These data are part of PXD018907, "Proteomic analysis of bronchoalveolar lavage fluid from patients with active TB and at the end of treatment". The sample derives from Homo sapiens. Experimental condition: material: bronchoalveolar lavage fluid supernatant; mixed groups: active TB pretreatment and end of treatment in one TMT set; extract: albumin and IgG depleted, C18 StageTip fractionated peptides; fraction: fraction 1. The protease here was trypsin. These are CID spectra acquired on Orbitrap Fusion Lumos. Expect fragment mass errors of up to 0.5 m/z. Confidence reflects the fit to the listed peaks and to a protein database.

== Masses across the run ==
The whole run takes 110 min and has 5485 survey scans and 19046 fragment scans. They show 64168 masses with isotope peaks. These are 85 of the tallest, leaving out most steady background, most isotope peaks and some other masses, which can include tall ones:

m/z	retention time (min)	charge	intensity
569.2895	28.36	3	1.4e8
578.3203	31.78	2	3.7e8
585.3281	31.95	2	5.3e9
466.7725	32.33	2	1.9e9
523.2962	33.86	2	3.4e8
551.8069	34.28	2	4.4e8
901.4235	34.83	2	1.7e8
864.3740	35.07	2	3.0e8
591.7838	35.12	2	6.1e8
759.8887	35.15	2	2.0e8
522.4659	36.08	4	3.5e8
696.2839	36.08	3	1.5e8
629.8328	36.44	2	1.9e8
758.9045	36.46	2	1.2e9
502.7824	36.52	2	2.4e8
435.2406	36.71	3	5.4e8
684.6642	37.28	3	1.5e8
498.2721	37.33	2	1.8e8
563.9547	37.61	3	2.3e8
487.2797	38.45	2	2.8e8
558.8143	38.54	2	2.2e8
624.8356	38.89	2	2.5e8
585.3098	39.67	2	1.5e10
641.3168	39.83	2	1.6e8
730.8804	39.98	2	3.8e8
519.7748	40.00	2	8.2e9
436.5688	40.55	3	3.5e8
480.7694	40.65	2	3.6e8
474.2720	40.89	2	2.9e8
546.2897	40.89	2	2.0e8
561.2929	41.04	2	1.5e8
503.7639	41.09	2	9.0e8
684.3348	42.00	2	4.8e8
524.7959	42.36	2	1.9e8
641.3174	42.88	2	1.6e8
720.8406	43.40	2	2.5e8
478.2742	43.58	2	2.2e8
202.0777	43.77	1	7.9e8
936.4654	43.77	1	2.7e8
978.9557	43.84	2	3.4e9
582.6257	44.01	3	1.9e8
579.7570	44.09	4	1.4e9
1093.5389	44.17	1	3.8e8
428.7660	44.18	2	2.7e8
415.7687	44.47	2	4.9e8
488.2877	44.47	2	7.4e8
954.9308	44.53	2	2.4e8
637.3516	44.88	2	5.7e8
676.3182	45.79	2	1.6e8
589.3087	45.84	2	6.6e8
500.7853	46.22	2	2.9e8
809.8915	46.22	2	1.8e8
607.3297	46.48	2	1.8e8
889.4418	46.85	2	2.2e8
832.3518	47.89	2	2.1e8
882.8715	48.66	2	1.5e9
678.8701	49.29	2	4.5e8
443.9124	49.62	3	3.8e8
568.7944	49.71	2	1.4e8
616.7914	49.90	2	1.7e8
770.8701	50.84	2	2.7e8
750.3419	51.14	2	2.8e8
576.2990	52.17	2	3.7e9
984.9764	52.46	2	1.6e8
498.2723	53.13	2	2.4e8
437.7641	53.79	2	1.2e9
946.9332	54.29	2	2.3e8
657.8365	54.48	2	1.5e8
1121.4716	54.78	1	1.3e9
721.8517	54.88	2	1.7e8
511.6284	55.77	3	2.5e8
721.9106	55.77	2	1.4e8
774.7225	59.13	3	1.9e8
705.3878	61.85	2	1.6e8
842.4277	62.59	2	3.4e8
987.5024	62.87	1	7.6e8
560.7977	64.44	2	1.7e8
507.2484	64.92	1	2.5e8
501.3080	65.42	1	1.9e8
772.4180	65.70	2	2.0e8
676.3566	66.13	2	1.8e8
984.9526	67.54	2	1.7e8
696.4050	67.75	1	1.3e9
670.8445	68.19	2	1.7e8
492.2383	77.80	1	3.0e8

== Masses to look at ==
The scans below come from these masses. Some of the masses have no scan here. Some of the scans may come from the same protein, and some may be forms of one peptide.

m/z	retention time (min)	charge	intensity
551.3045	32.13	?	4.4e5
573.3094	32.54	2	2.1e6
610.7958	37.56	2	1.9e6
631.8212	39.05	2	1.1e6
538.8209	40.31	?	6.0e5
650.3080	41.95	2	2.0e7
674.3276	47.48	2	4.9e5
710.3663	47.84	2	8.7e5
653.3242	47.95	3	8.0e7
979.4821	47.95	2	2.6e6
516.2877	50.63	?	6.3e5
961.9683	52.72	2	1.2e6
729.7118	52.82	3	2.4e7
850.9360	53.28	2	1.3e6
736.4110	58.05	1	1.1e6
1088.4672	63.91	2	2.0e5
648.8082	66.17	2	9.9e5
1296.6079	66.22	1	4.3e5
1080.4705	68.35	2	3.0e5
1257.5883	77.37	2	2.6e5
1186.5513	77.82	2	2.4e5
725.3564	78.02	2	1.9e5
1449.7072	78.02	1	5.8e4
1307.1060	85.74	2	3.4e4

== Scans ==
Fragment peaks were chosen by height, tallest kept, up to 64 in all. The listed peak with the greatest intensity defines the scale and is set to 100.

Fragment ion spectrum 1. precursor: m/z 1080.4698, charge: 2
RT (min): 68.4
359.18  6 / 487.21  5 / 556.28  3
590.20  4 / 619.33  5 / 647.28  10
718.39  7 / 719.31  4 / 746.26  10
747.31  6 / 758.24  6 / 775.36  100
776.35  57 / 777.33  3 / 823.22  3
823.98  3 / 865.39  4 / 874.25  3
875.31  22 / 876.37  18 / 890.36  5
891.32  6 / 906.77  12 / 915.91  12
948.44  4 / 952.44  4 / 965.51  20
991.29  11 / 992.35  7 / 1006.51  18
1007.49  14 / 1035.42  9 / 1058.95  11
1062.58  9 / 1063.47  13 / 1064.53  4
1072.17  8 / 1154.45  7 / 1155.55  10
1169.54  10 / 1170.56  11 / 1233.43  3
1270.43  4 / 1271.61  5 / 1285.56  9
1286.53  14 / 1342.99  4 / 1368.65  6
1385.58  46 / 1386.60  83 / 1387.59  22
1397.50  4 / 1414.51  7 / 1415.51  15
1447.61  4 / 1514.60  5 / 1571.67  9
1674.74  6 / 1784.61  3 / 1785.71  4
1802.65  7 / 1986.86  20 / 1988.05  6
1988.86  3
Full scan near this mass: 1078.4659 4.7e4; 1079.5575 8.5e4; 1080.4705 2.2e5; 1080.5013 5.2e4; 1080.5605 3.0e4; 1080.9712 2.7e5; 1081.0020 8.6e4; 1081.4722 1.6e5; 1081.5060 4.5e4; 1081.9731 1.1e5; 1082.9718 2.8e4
First choice: [TMT6plex]-EQC[Carbamidomethyl]VEMYTDGQWNDR
Est. probability: 0.99
Could also be: none
What each peak is:
* 590.20 = y4
* 775.36 = y6 +GQ
* 890.36 = y7 +D
* 991.29 = y8 +T
* 1154.45 = y9 +Y
* 1285.56 = y10 +M
* 1414.51 = y11 +E
* 359.18 = b1 +[TMT6plex]-E
* 487.21 = b2 +Q
* 647.28 = b3 +C[Carbamidomethyl]
* 746.26 = b4 +V
* 875.31 = b5 +E
* 1006.51 = b6 +M
* 1169.54 = b7 +Y
* 1270.43 = b8 +T
* 1385.58 = b9 +D
* 758.24 = y6-NH3
* 1397.50 = y11-NH3
* 1784.61 = y14-NH3
* 1368.65 = b9-NH3
* 619.33 = a3
* 747.31 = b4 iso1
* 776.35 = y6 iso1
* 992.35 = y8 iso1
* 1007.49 = b6 iso1
* 1785.71 = y14-NH3 iso1

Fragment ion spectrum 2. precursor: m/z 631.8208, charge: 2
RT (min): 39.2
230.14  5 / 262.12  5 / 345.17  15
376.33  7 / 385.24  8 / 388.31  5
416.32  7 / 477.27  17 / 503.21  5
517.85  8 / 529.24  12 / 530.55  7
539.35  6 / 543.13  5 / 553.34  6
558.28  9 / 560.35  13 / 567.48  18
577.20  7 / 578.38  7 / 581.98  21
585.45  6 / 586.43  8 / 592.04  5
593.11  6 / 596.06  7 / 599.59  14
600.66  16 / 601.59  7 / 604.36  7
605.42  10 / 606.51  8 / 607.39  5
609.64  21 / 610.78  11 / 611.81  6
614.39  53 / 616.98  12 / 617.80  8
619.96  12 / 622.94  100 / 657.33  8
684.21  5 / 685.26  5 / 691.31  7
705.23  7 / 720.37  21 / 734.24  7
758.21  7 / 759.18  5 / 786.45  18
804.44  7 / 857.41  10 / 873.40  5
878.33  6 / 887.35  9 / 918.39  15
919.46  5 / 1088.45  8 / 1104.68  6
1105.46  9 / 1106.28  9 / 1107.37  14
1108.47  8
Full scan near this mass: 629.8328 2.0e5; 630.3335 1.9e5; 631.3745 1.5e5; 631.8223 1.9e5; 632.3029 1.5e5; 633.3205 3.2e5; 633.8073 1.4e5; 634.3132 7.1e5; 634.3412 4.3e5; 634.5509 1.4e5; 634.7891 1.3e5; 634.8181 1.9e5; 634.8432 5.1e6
First choice: [TMT6plex]-DAIQEAC[Carbamidomethyl]AR
Est. probability: 0.99
Could also be: none
What each peak is:
* 477.27 = y4
* 734.24 = y6 +QE
* 918.39 = y8 +AI
* 345.17 = b1 +[TMT6plex]-D
* 416.32 = b2 +A
* 529.24 = b3 +I
* 657.33 = b4 +Q
* 786.45 = b5 +E
* 857.41 = b6 +A
* 1088.45 = b8 +C[Carbamidomethyl]A
* 388.31 = a2
* 622.94 = precursor-H2O^2+
* 919.46 = y8 iso1

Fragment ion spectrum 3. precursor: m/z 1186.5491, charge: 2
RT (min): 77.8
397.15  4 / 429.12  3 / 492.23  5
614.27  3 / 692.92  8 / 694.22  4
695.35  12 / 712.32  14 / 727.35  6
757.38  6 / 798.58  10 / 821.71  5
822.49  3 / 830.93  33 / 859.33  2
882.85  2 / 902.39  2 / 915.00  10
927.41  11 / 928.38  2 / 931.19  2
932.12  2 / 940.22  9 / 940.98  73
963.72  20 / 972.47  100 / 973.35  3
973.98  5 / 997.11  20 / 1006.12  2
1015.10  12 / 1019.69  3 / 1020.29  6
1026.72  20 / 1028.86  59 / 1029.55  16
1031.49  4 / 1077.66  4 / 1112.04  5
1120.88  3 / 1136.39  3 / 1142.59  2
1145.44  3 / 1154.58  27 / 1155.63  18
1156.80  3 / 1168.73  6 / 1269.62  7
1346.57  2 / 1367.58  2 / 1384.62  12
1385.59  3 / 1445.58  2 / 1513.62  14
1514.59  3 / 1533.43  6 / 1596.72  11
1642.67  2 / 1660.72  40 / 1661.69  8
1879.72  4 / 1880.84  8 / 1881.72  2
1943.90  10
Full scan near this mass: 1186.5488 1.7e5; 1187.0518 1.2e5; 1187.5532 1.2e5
First choice: [TMT6plex]-SHC[Carbamidomethyl]IAEVENDEM[Oxidation]PADLPSL
Est. probability: 0.99
Could also be: none
What each peak is:
* 429.12 = y4
* 712.32 = y7 +PAD
* 859.33 = y8 +M[Oxidation]
* 1346.57 = y12
* 1445.58 = y13 +V
* 614.27 = b3 +[TMT6plex]-SHC[Carbamidomethyl]
* 727.35 = b4 +I
* 798.58 = b5 +A
* 927.41 = b6 +E
* 1026.72 = b7 +V
* 1269.62 = b9 +EN
* 1384.62 = b10 +D
* 1513.62 = b11 +E
* 1660.72 = b12 +M[Oxidation]
* 830.93 = b12^2+
* 915.00 = b14^2+ +PA
* 1943.90 = b15 +D
* 972.47 = b15^2+
* 695.35 = y7-NH3
* 1367.58 = b10-NH3
* 1642.67 = b12-H2O
* 1028.86 = y18^2+ or b16^2+
* 928.38 = b6 iso1
* 1385.59 = b10 iso1
* 1514.59 = b11 iso1
* 1661.69 = b12 iso1

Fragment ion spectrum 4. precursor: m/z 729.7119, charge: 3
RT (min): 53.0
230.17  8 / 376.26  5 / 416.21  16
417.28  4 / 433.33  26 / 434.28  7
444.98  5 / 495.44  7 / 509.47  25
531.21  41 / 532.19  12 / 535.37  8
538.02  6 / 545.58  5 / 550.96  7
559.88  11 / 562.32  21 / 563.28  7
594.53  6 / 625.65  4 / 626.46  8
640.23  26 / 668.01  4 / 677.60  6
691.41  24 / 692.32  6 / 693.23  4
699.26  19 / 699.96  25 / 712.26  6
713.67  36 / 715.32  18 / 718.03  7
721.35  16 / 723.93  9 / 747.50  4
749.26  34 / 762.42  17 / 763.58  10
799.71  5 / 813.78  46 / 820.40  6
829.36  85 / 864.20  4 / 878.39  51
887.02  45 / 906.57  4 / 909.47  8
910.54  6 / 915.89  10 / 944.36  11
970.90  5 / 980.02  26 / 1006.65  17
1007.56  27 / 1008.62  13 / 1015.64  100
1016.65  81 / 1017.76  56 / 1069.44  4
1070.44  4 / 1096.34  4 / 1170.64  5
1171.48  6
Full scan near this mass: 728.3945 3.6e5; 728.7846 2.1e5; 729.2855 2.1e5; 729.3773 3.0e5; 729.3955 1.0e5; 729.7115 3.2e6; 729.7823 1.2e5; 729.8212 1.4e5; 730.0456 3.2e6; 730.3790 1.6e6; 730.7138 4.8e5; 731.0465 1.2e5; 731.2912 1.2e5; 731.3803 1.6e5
First choice: [TMT6plex]-ADDK[TMT6plex]ETC[Carbamidomethyl]FAEEGK[TMT6plex]
Est. probability: 0.99
Could also be: none
What each peak is:
* 376.26 = y1 +K[TMT6plex]
* 433.33 = y2 +G
* 562.32 = y3 +E
* 691.41 = y4 +E
* 762.42 = y5 +A
* 909.47 = y6 +F
* 1069.44 = y7 +C[Carbamidomethyl]
* 535.37 = y7^2+
* 1170.64 = y8 +T
* 829.36 = y10^2+ +K[TMT6plex]E
* 944.36 = y12^2+ +DD
* 416.21 = b2 +[TMT6plex]-AD
* 531.21 = b3 +D
* 509.47 = b5^2+ +K[TMT6plex]E
* 559.88 = b6^2+ +T
* 640.23 = b7^2+ +C[Carbamidomethyl]
* 713.67 = b8^2+ +F
* 749.26 = b9^2+ +A
* 813.78 = b10^2+ +E
* 878.39 = b11^2+ +E
* 906.57 = b12^2+ +G
* 723.93 = precursor-H2O^3+
* 417.28 = b2 iso1
* 434.28 = y2 iso1
* 532.19 = b3 iso1
* 563.28 = y3 iso1
* 692.32 = y4 iso1
* 763.58 = y5 iso1

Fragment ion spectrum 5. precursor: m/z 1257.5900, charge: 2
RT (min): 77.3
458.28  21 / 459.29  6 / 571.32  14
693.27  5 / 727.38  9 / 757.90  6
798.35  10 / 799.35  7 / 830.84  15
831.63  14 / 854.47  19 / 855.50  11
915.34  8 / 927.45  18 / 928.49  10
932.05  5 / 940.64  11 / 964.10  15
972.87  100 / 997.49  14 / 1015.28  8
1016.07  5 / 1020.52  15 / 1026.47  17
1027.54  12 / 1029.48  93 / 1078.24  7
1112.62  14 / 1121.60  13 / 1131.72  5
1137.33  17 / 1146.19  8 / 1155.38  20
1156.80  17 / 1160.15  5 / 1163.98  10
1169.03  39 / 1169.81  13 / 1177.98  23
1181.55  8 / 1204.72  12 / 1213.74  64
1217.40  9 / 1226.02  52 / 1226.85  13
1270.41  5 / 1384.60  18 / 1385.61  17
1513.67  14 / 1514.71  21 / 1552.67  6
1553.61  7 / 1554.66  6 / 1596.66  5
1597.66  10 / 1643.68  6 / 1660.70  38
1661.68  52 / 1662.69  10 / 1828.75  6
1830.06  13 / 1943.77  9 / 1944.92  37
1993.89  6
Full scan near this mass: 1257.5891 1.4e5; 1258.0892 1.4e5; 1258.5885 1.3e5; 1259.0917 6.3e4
Compared with scan 3, the neutral mass is about 142.08 Da heavier. Shared peaks include that scan's b6, b7, b10, b11, b12, b12^2+, b15 and b15^2+. Shifted by that mass: that scan's y4 to 571.32 (y6 here), y7 to 854.47 (y9 here).
First choice: [TMT6plex]-SHC[Carbamidomethyl]IAEVENDEM[Oxidation]PADLPSLAA
Est. probability: 0.99
Could also be: none
What each peak is:
* 458.28 = y5
* 571.32 = y6 +L
* 854.47 = y9 +PAD
* 727.38 = b4
* 798.35 = b5 +A
* 927.45 = b6 +E
* 1026.47 = b7 +V
* 1384.60 = b10 +END
* 1513.67 = b11 +E
* 1660.70 = b12 +M[Oxidation]
* 830.84 = b12^2+
* 1828.75 = b14 +PA
* 1943.77 = b15 +D
* 972.87 = b15^2+
* 1643.68 = b12-NH3
* 459.29 = y5 iso1
* 855.50 = y9 iso1
* 928.49 = b6 iso1
* 1027.54 = b7 iso1
* 1385.61 = b10 iso1

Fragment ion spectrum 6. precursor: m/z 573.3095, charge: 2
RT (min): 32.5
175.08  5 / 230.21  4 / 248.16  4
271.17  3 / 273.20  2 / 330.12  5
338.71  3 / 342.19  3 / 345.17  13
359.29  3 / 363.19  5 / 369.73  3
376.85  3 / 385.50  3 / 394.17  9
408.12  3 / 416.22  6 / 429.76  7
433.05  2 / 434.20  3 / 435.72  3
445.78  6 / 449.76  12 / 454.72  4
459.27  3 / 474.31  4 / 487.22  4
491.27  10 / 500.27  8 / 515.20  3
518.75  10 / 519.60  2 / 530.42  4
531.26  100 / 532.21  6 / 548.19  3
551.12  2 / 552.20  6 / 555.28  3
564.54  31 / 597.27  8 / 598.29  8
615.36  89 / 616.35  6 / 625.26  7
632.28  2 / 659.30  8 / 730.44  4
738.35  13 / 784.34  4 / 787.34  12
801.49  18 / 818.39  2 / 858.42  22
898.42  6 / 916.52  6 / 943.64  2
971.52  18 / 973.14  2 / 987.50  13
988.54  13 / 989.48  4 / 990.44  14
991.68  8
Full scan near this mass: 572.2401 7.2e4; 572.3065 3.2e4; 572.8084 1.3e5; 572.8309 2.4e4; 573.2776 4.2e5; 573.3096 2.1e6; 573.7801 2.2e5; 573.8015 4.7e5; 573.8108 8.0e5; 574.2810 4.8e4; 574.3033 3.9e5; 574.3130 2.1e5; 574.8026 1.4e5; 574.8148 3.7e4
First choice: [TMT6plex]-DADQQALR
Est. probability: 0.99
Could also be: none
What each peak is:
* 175.08 = y1 +R
* 359.29 = y3 +AL
* 487.22 = y4 +Q
* 615.36 = y5 +Q
* 730.44 = y6 +D
* 801.49 = y7 +A
* 345.17 = b1 +[TMT6plex]-D
* 416.22 = b2 +A
* 531.26 = b3 +D
* 659.30 = b4 +Q
* 787.34 = b5 +Q
* 858.42 = b6 +A
* 971.52 = b7 +L
* 271.17 = y2-NH3
* 342.19 = y3-NH3
* 598.29 = y5-NH3
* 564.54 = precursor-H2O^2+
* 532.21 = b3 iso1
* 616.35 = y5 iso1

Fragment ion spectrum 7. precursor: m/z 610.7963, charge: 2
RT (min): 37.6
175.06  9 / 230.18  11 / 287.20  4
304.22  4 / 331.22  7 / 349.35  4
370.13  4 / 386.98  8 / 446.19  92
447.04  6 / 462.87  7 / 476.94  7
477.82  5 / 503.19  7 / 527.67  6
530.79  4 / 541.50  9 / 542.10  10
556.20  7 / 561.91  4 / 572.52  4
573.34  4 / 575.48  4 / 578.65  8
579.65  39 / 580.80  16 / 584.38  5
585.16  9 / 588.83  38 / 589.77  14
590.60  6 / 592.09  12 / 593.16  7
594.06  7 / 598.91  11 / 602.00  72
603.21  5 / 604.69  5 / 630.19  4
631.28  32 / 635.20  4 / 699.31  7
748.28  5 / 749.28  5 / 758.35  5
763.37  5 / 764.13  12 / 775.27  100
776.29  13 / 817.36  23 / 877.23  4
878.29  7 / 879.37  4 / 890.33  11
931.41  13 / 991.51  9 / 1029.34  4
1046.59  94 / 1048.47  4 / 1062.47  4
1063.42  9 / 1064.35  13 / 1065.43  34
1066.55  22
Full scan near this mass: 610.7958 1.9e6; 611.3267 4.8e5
Compared with scan 1, the neutral mass is about 939.35 Da lighter. Shared peaks include scan 1's y6 and y7. Shifted by that mass: that scan's b8 to 331.22 (b1 here), b9 to 446.19 (b2 here).
First choice: [TMT6plex]-TDGQWNDR
Est. probability: 0.99
Could also be: none
What each peak is:
* 175.06 = y1 +R
* 775.27 = y6
* 890.33 = y7 +D
* 331.22 = b1 +[TMT6plex]-T
* 446.19 = b2 +D
* 503.19 = b3 +G
* 631.28 = b4 +Q
* 817.36 = b5 +W
* 931.41 = b6 +N
* 1046.59 = b7 +D
* 758.35 = y6-NH3
* 1029.34 = b7-NH3
* 602.00 = precursor-H2O^2+
* 447.04 = b2 iso1
* 776.29 = y6 iso1

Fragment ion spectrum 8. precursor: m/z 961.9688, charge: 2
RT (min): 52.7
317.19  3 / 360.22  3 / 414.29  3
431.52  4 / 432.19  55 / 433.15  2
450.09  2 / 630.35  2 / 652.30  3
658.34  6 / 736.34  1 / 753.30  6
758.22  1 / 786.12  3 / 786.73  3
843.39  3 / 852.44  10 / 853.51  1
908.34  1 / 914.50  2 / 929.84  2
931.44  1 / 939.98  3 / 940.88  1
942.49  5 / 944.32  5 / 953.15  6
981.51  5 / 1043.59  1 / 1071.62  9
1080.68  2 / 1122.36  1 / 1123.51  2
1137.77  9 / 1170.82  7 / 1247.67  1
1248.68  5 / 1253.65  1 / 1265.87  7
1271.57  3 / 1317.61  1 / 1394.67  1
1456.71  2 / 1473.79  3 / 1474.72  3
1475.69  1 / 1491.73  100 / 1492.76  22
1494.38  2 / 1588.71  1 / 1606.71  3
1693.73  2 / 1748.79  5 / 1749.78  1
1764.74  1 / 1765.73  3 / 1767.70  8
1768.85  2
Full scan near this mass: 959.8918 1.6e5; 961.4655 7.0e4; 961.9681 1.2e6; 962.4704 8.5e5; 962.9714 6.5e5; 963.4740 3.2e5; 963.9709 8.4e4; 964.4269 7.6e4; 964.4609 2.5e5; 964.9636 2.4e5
First choice: [TMT6plex]-SDPEQGVEVTGQYER
Est. probability: 0.99
Could also be: none
What each peak is:
* 652.30 = y5
* 753.30 = y6 +T
* 852.44 = y7 +V
* 981.51 = y8 +E
* 1080.68 = y9 +V
* 1137.77 = y10 +G
* 1491.73 = y13 +PEQ
* 1606.71 = y14 +D
* 317.19 = b1 +[TMT6plex]-S
* 432.19 = b2 +D
* 658.34 = b4 +PE
* 843.39 = b6 +QG
* 942.49 = b7 +V
* 1071.62 = b8 +E
* 1271.57 = b10 +VT
* 1456.71 = b12 +GQ
* 1748.79 = b14 +YE
* 1248.68 = y11-NH3
* 1473.79 = y13-H2O
* 1474.72 = y13-NH3
* 1588.71 = y14-H2O
* 414.29 = b2-H2O
* 1253.65 = b10-H2O
* 914.50 = a7
* 953.15 = precursor-H2O^2+
* 433.15 = b2 iso1
* 853.51 = y7 iso1
* 1475.69 = y13-NH3 iso1
* 1492.76 = y13 iso1
* 1749.78 = b14 iso1

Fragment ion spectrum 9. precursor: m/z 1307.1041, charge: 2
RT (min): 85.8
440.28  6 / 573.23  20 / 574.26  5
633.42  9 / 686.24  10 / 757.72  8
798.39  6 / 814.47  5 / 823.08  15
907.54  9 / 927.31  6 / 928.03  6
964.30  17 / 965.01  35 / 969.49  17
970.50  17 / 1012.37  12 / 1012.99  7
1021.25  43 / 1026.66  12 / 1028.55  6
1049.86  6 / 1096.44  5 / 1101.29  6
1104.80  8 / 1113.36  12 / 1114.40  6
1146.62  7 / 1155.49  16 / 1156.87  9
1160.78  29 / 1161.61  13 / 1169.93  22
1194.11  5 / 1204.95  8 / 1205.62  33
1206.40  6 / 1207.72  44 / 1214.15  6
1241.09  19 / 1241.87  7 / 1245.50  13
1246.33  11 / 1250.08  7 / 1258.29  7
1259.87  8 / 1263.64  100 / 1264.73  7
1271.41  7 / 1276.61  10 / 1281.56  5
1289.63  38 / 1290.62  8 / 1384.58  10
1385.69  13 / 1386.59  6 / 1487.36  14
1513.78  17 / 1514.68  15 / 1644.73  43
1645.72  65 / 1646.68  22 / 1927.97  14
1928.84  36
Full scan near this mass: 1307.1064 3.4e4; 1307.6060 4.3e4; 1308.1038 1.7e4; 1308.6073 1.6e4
Relative to scan 5, this peptide measures about 99.03 Da heavier. Shared peaks include scan 5's b5, b6, b7, b10 and b11. Moved by the same mass: that scan's b14 to 1927.97 (b15 here).
First choice: [TMT6plex]-SHC[Carbamidomethyl]IAEVENDEMPADLPSLAAD
Est. probability: 0.99
Could also be: none
What each peak is:
* 573.23 = y6
* 686.24 = y7 +L
* 969.49 = y10 +PAD
* 798.39 = b5
* 927.31 = b6 +E
* 1026.66 = b7 +V
* 1155.49 = b8 +E
* 1384.58 = b10 +ND
* 1513.78 = b11 +E
* 1644.73 = b12 +M
* 823.08 = b12^2+
* 1927.97 = b15 +PAD
* 1021.25 = b16^2+ +L
* 574.26 = y6 iso1
* 1514.68 = b11 iso1

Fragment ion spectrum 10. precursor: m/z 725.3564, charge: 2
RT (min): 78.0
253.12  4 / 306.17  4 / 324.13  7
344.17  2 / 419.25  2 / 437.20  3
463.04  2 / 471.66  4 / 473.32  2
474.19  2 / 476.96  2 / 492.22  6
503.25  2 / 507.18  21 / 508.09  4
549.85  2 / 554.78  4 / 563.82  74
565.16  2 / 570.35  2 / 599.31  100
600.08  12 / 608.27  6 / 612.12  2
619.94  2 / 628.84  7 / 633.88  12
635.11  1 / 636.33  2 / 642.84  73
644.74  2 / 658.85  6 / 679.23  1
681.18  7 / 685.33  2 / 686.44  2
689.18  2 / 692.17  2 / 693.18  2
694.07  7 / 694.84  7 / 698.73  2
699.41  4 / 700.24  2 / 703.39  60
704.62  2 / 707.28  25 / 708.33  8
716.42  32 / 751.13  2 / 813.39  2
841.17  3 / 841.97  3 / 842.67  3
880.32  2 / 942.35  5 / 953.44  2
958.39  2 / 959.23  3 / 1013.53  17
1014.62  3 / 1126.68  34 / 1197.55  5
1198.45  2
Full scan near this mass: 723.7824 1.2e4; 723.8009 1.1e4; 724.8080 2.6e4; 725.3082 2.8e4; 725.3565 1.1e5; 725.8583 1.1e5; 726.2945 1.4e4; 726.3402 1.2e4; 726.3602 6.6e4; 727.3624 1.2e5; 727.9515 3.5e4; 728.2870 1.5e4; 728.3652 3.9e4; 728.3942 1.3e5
First choice: [TMT6plex]-NPEENEAIASF
Est. probability: 0.99
Could also be: none
What each peak is:
* 253.12 = y2 +SF
* 324.13 = y3 +A
* 437.20 = y4 +I
* 344.17 = b1 +[TMT6plex]-N
* 699.41 = b4 +PEE
* 813.39 = b5 +N
* 942.35 = b6 +E
* 1013.53 = b7 +A
* 1126.68 = b8 +I
* 1197.55 = b9 +A
* 306.17 = y3-H2O
* 419.25 = y4-H2O
* 716.42 = precursor-H2O^2+
* 700.24 = b4 iso1
* 1014.62 = b7 iso1
* 1198.45 = b9 iso1

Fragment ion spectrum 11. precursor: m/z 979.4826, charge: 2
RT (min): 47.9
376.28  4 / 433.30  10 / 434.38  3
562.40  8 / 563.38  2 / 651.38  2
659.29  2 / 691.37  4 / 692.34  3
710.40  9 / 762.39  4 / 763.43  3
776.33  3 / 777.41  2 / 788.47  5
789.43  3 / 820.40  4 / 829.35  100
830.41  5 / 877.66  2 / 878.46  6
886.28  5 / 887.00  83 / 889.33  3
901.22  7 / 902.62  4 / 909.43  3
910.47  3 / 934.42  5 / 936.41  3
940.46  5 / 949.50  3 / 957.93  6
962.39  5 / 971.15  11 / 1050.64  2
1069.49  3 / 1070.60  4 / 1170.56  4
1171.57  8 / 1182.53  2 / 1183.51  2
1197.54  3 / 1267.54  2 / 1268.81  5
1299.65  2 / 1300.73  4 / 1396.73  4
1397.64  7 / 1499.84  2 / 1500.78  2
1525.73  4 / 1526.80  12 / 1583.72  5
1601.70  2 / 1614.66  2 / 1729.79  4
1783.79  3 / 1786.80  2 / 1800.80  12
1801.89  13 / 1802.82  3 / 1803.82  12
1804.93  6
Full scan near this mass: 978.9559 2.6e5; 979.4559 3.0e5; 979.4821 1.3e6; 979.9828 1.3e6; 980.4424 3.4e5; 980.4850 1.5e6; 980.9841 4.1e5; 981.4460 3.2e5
Compared with scan 4, the neutral mass is about 229.16 Da lighter. The peaks in common include that scan's y2, y3, y4, y5, y6, y7, y8 and y10^2+.
First choice: ADDK[TMT6plex]ETC[Carbamidomethyl]FAEEGK[TMT6plex]
Est. probability: 0.99
Could also be: none
What each peak is:
* 376.28 = y1 +K[TMT6plex]
* 433.30 = y2 +G
* 562.40 = y3 +E
* 691.37 = y4 +E
* 762.39 = y5 +A
* 909.43 = y6 +F
* 1069.49 = y7 +C[Carbamidomethyl]
* 1170.56 = y8 +T
* 1299.65 = y9 +E
* 829.35 = y10^2+ +K[TMT6plex]
* 659.29 = b4
* 788.47 = b5 +E
* 889.33 = b6 +T
* 1267.54 = b9 +C[Carbamidomethyl]FA
* 1396.73 = b10 +E
* 1525.73 = b11 +E
* 434.38 = y2 iso1
* 563.38 = y3 iso1
* 763.43 = y5 iso1
* 789.43 = b5 iso1

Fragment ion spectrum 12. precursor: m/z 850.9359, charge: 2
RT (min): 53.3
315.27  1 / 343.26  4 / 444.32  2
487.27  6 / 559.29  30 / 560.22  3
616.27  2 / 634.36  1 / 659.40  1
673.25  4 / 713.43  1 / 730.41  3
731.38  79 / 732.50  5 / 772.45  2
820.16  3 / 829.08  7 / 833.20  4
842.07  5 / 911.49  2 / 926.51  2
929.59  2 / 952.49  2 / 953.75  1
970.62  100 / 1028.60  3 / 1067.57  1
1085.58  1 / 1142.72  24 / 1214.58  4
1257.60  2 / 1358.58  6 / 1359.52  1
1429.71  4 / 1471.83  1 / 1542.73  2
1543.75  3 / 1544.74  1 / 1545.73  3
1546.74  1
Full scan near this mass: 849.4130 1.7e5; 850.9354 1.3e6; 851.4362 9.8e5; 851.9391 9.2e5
First choice: [TMT6plex]-LTDGDPTVGETNPR
Est. probability: 0.99
Could also be: none
What each peak is:
* 487.27 = y4
* 673.25 = y6 +GE
* 970.62 = y9 +PTV
* 1142.72 = y11 +GD
* 1257.60 = y12 +D
* 1358.58 = y13 +T
* 343.26 = b1 +[TMT6plex]-L
* 444.32 = b2 +T
* 559.29 = b3 +D
* 731.38 = b5 +GD
* 1028.60 = b8 +PTV
* 1214.58 = b10 +GE
* 1429.71 = b12 +TN
* 952.49 = y9-H2O
* 911.49 = b7-H2O
* 315.27 = a1
* 842.07 = precursor-H2O^2+
* 560.22 = b3 iso1
* 732.50 = b5 iso1
* 1359.52 = y13 iso1

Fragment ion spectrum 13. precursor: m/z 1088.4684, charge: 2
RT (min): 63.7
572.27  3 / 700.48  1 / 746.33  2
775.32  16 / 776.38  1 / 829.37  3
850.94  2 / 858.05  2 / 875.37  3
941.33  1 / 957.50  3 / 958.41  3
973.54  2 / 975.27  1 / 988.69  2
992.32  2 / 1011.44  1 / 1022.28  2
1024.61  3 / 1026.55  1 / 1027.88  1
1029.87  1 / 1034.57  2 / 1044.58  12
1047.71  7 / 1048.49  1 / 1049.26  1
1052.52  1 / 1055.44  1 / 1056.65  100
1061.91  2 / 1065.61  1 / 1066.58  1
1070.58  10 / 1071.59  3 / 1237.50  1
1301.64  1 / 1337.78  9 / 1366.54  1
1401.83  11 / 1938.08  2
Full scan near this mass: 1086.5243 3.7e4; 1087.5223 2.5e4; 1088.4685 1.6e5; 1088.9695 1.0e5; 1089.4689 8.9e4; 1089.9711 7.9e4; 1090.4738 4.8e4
Compared with scan 1, the neutral mass is about 16.00 Da heavier. The peaks in common include scan 1's b4, b5 and y6.
First choice: [TMT6plex]-EQC[Carbamidomethyl]VEM[Oxidation]YTDGQWNDR
Est. probability: 0.90
Could also be: none
What each peak is:
* 775.32 = y6
* 746.33 = b4
* 875.37 = b5 +E
* 572.27 = y4-H2O
* 776.38 = y6 iso1

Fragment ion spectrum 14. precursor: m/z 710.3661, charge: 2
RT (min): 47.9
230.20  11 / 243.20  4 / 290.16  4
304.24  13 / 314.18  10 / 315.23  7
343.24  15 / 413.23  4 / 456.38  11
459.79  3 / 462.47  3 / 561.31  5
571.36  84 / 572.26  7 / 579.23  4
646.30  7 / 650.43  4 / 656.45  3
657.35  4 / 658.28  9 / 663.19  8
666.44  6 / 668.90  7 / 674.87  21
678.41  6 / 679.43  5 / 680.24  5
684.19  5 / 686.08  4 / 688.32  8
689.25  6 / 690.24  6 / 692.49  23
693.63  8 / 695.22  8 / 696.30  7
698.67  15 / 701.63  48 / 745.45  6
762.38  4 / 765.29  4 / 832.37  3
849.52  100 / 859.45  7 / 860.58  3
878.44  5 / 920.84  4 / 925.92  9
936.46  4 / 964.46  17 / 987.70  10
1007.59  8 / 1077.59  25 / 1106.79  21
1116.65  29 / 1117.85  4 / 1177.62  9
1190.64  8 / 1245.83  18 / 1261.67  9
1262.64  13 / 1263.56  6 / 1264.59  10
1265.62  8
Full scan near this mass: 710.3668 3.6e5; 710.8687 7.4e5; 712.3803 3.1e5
First choice: [TMT6plex]-LLDSSNQEER
Est. probability: 0.99
Could also be: none
What each peak is:
* 304.24 = y2 +ER
* 561.31 = y4 +QE
* 762.38 = y6 +SN
* 849.52 = y7 +S
* 964.46 = y8 +D
* 1077.59 = y9 +L
* 343.24 = b1 +[TMT6plex]-L
* 456.38 = b2 +L
* 571.36 = b3 +D
* 859.45 = b6 +SSN
* 987.70 = b7 +Q
* 1116.65 = b8 +E
* 1245.83 = b9 +E
* 657.35 = y5-H2O
* 832.37 = y7-NH3
* 658.28 = b4 or y5-NH3
* 701.63 = precursor-H2O^2+
* 572.26 = b3 iso1
* 860.58 = b6 iso1
* 1117.85 = b8 iso1

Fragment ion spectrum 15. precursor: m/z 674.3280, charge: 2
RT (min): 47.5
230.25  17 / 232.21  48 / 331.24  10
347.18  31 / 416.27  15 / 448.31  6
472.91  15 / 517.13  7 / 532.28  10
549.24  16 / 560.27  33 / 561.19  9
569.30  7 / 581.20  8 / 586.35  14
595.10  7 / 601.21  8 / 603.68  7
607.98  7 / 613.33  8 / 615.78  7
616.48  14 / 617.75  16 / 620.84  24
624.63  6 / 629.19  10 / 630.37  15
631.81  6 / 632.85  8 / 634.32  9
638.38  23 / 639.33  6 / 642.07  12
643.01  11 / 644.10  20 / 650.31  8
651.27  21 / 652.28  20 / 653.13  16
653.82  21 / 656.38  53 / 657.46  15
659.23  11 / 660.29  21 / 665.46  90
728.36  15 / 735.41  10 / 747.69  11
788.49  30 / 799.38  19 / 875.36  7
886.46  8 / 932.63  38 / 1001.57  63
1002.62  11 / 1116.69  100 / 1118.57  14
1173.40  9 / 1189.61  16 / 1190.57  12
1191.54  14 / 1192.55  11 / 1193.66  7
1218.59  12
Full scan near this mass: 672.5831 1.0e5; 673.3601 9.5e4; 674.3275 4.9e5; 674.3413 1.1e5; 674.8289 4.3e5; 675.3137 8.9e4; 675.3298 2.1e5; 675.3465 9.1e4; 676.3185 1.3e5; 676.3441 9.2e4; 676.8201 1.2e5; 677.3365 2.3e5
First choice: [TMT6plex]-WGSPAASDDGR
Est. probability: 0.99
Could also be: none
What each peak is:
* 232.21 = y2 +GR
* 347.18 = y3 +D
* 549.24 = y5 +SD
* 788.49 = y8 +PAA
* 875.36 = y9 +S
* 932.63 = y10 +G
* 416.27 = b1 +[TMT6plex]-W
* 560.27 = b3 +GS
* 728.36 = b5 +PA
* 799.38 = b6 +A
* 886.46 = b7 +S
* 1001.57 = b8 +D
* 1116.69 = b9 +D
* 1173.40 = b10 +G
* 532.28 = a3
* 665.46 = precursor-H2O^2+
* 561.19 = b3 iso1
* 1002.62 = b8 iso1

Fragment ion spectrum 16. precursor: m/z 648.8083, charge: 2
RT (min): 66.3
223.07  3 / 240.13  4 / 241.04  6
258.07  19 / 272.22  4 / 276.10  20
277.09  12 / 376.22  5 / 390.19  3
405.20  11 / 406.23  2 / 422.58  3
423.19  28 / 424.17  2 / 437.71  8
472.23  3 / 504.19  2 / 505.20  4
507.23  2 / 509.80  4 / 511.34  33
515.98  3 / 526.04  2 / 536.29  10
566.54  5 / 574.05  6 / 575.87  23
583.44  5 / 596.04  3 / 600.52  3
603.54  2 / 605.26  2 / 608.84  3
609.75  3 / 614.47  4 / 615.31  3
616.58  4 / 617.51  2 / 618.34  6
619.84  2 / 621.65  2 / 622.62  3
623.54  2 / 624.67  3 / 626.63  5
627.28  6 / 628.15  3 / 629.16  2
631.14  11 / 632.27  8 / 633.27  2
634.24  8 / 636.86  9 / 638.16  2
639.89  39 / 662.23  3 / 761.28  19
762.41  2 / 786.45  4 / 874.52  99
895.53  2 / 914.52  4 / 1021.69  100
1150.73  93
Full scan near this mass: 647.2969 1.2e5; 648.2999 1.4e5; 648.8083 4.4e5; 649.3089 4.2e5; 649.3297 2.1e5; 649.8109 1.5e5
First choice: [TMT6plex]-QNC[Carbamidomethyl]ELFEQ
Est. probability: 0.99
Could also be: none
What each peak is:
* 276.10 = y2 +EQ
* 423.19 = y3 +F
* 536.29 = y4 +L
* 472.23 = b2 +[TMT6plex]-QN
* 761.28 = b4 +C[Carbamidomethyl]E
* 874.52 = b5 +L
* 1021.69 = b6 +F
* 1150.73 = b7 +E
* 258.07 = y2-H2O
* 405.20 = y3-H2O
* 639.89 = precursor-H2O^2+
* 424.17 = y3 iso1
* 762.41 = b4 iso1

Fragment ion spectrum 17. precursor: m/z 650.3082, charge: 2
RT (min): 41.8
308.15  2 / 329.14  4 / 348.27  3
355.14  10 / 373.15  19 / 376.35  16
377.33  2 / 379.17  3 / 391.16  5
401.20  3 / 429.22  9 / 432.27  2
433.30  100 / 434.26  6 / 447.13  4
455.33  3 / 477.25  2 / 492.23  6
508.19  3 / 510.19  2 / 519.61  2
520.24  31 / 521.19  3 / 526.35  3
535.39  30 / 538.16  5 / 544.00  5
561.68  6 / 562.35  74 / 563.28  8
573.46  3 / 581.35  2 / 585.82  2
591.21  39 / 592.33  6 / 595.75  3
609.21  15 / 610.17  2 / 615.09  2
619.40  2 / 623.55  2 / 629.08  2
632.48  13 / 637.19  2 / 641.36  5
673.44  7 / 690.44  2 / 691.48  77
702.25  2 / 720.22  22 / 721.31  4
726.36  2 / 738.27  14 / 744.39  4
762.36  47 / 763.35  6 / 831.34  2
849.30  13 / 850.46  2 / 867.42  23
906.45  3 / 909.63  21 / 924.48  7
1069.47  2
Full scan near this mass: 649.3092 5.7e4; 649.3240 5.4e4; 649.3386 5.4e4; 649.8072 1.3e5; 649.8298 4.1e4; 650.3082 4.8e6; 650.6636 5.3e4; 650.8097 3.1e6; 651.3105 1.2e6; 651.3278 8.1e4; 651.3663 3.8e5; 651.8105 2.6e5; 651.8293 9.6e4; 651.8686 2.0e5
Compared with scan 11, the neutral mass is about 658.35 Da lighter. Recurring here: scan 11's y1, y2, y3, y4, y5, y6 and y7. Moved by the same mass: scan 11's b9 to 609.21 (b5 here), b10 to 738.27 (b6 here), b11 to 867.42 (b7 here).
First choice: ETC[Carbamidomethyl]FAEEGK[TMT6plex]
Est. probability: 0.99
Could also be: none
What each peak is:
* 376.35 = y1 +K[TMT6plex]
* 433.30 = y2 +G
* 562.35 = y3 +E
* 691.48 = y4 +E
* 762.36 = y5 +A
* 909.63 = y6 +F
* 455.33 = y6^2+
* 1069.47 = y7 +C[Carbamidomethyl]
* 535.39 = y7^2+
* 391.16 = b3 +ETC[Carbamidomethyl]
* 538.16 = b4 +F
* 609.21 = b5 +A
* 738.27 = b6 +E
* 867.42 = b7 +E
* 924.48 = b8 +G
* 673.44 = y4-H2O
* 744.39 = y5-H2O
* 373.15 = b3-H2O
* 520.24 = b4-H2O
* 591.21 = b5-H2O
* 720.22 = b6-H2O
* 849.30 = b7-H2O
* 906.45 = b8-H2O
* 641.36 = precursor-H2O^2+
* 377.33 = y1 iso1
* 434.26 = y2 iso1
* 521.19 = b4-H2O iso1
* 563.28 = y3 iso1
* 592.33 = b5-H2O iso1
* 610.17 = b5 iso1
* 721.31 = b6-H2O iso1
* 763.35 = y5 iso1
* 850.46 = b7-H2O iso1

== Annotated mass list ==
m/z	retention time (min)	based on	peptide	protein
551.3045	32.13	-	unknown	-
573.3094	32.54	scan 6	[TMT6plex]-DADQQALR	ITIH4
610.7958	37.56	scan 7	[TMT6plex]-TDGQWNDR	SFTPA1 (or a close relative)
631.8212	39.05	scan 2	[TMT6plex]-DAIQEAC[Carbamidomethyl]AR	SFTPA1 (or a close relative)
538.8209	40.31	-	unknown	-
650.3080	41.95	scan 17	ETC[Carbamidomethyl]FAEEGK[TMT6plex]	ALB
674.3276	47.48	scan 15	[TMT6plex]-WGSPAASDDGR	ITIH4
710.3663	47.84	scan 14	[TMT6plex]-LLDSSNQEER	ITIH4
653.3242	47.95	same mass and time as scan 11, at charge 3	ADDK[TMT6plex]ETC[Carbamidomethyl]FAEEGK[TMT6plex]	ALB
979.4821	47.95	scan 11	ADDK[TMT6plex]ETC[Carbamidomethyl]FAEEGK[TMT6plex]	ALB
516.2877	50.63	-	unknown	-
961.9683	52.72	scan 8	[TMT6plex]-SDPEQGVEVTGQYER	ITIH4
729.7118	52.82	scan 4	[TMT6plex]-ADDK[TMT6plex]ETC[Carbamidomethyl]FAEEGK[TMT6plex]	ALB
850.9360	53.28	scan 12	[TMT6plex]-LTDGDPTVGETNPR	ITIH4
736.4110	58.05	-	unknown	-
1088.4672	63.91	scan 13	[TMT6plex]-EQC[Carbamidomethyl]VEM[Oxidation]YTDGQWNDR	SFTPA1 (or a close relative)
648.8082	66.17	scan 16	[TMT6plex]-QNC[Carbamidomethyl]ELFEQ	ALB
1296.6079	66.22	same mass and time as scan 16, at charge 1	[TMT6plex]-QNC[Carbamidomethyl]ELFEQ	ALB
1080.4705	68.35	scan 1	[TMT6plex]-EQC[Carbamidomethyl]VEMYTDGQWNDR	SFTPA1 (or a close relative)
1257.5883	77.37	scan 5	[TMT6plex]-SHC[Carbamidomethyl]IAEVENDEM[Oxidation]PADLPSLAA	ALB
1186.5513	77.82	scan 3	[TMT6plex]-SHC[Carbamidomethyl]IAEVENDEM[Oxidation]PADLPSL	ALB
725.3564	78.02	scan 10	[TMT6plex]-NPEENEAIASF	SFTPA1 (or a close relative)
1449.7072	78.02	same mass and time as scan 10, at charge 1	[TMT6plex]-NPEENEAIASF	SFTPA1 (or a close relative)
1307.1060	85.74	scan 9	[TMT6plex]-SHC[Carbamidomethyl]IAEVENDEMPADLPSLAAD	ALB

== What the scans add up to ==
- Scans 1, 2, 7, 10 and 13: 4 peptides of Pulmonary surfactant-associated protein A1 (SFTPA1, Q8IWL2). These scans cover residues 149-157, 167-177 and 222-236 of its 248 residues. Each could also come from a close relative.
- Scans 3, 4, 5, 9, 11, 16 and 17: 6 peptides of Albumin (ALB, P02768). These scans cover residues 311-332, 414-421 and 585-597 of its 609 residues.
- Scans 6, 8, 12, 14 and 15: 5 peptides of Inter-alpha-trypsin inhibitor heavy chain H4 (ITIH4, Q14624). These scans cover residues 362-371, 383-396, 565-572, 761-775 and 884-894 of its 930 residues.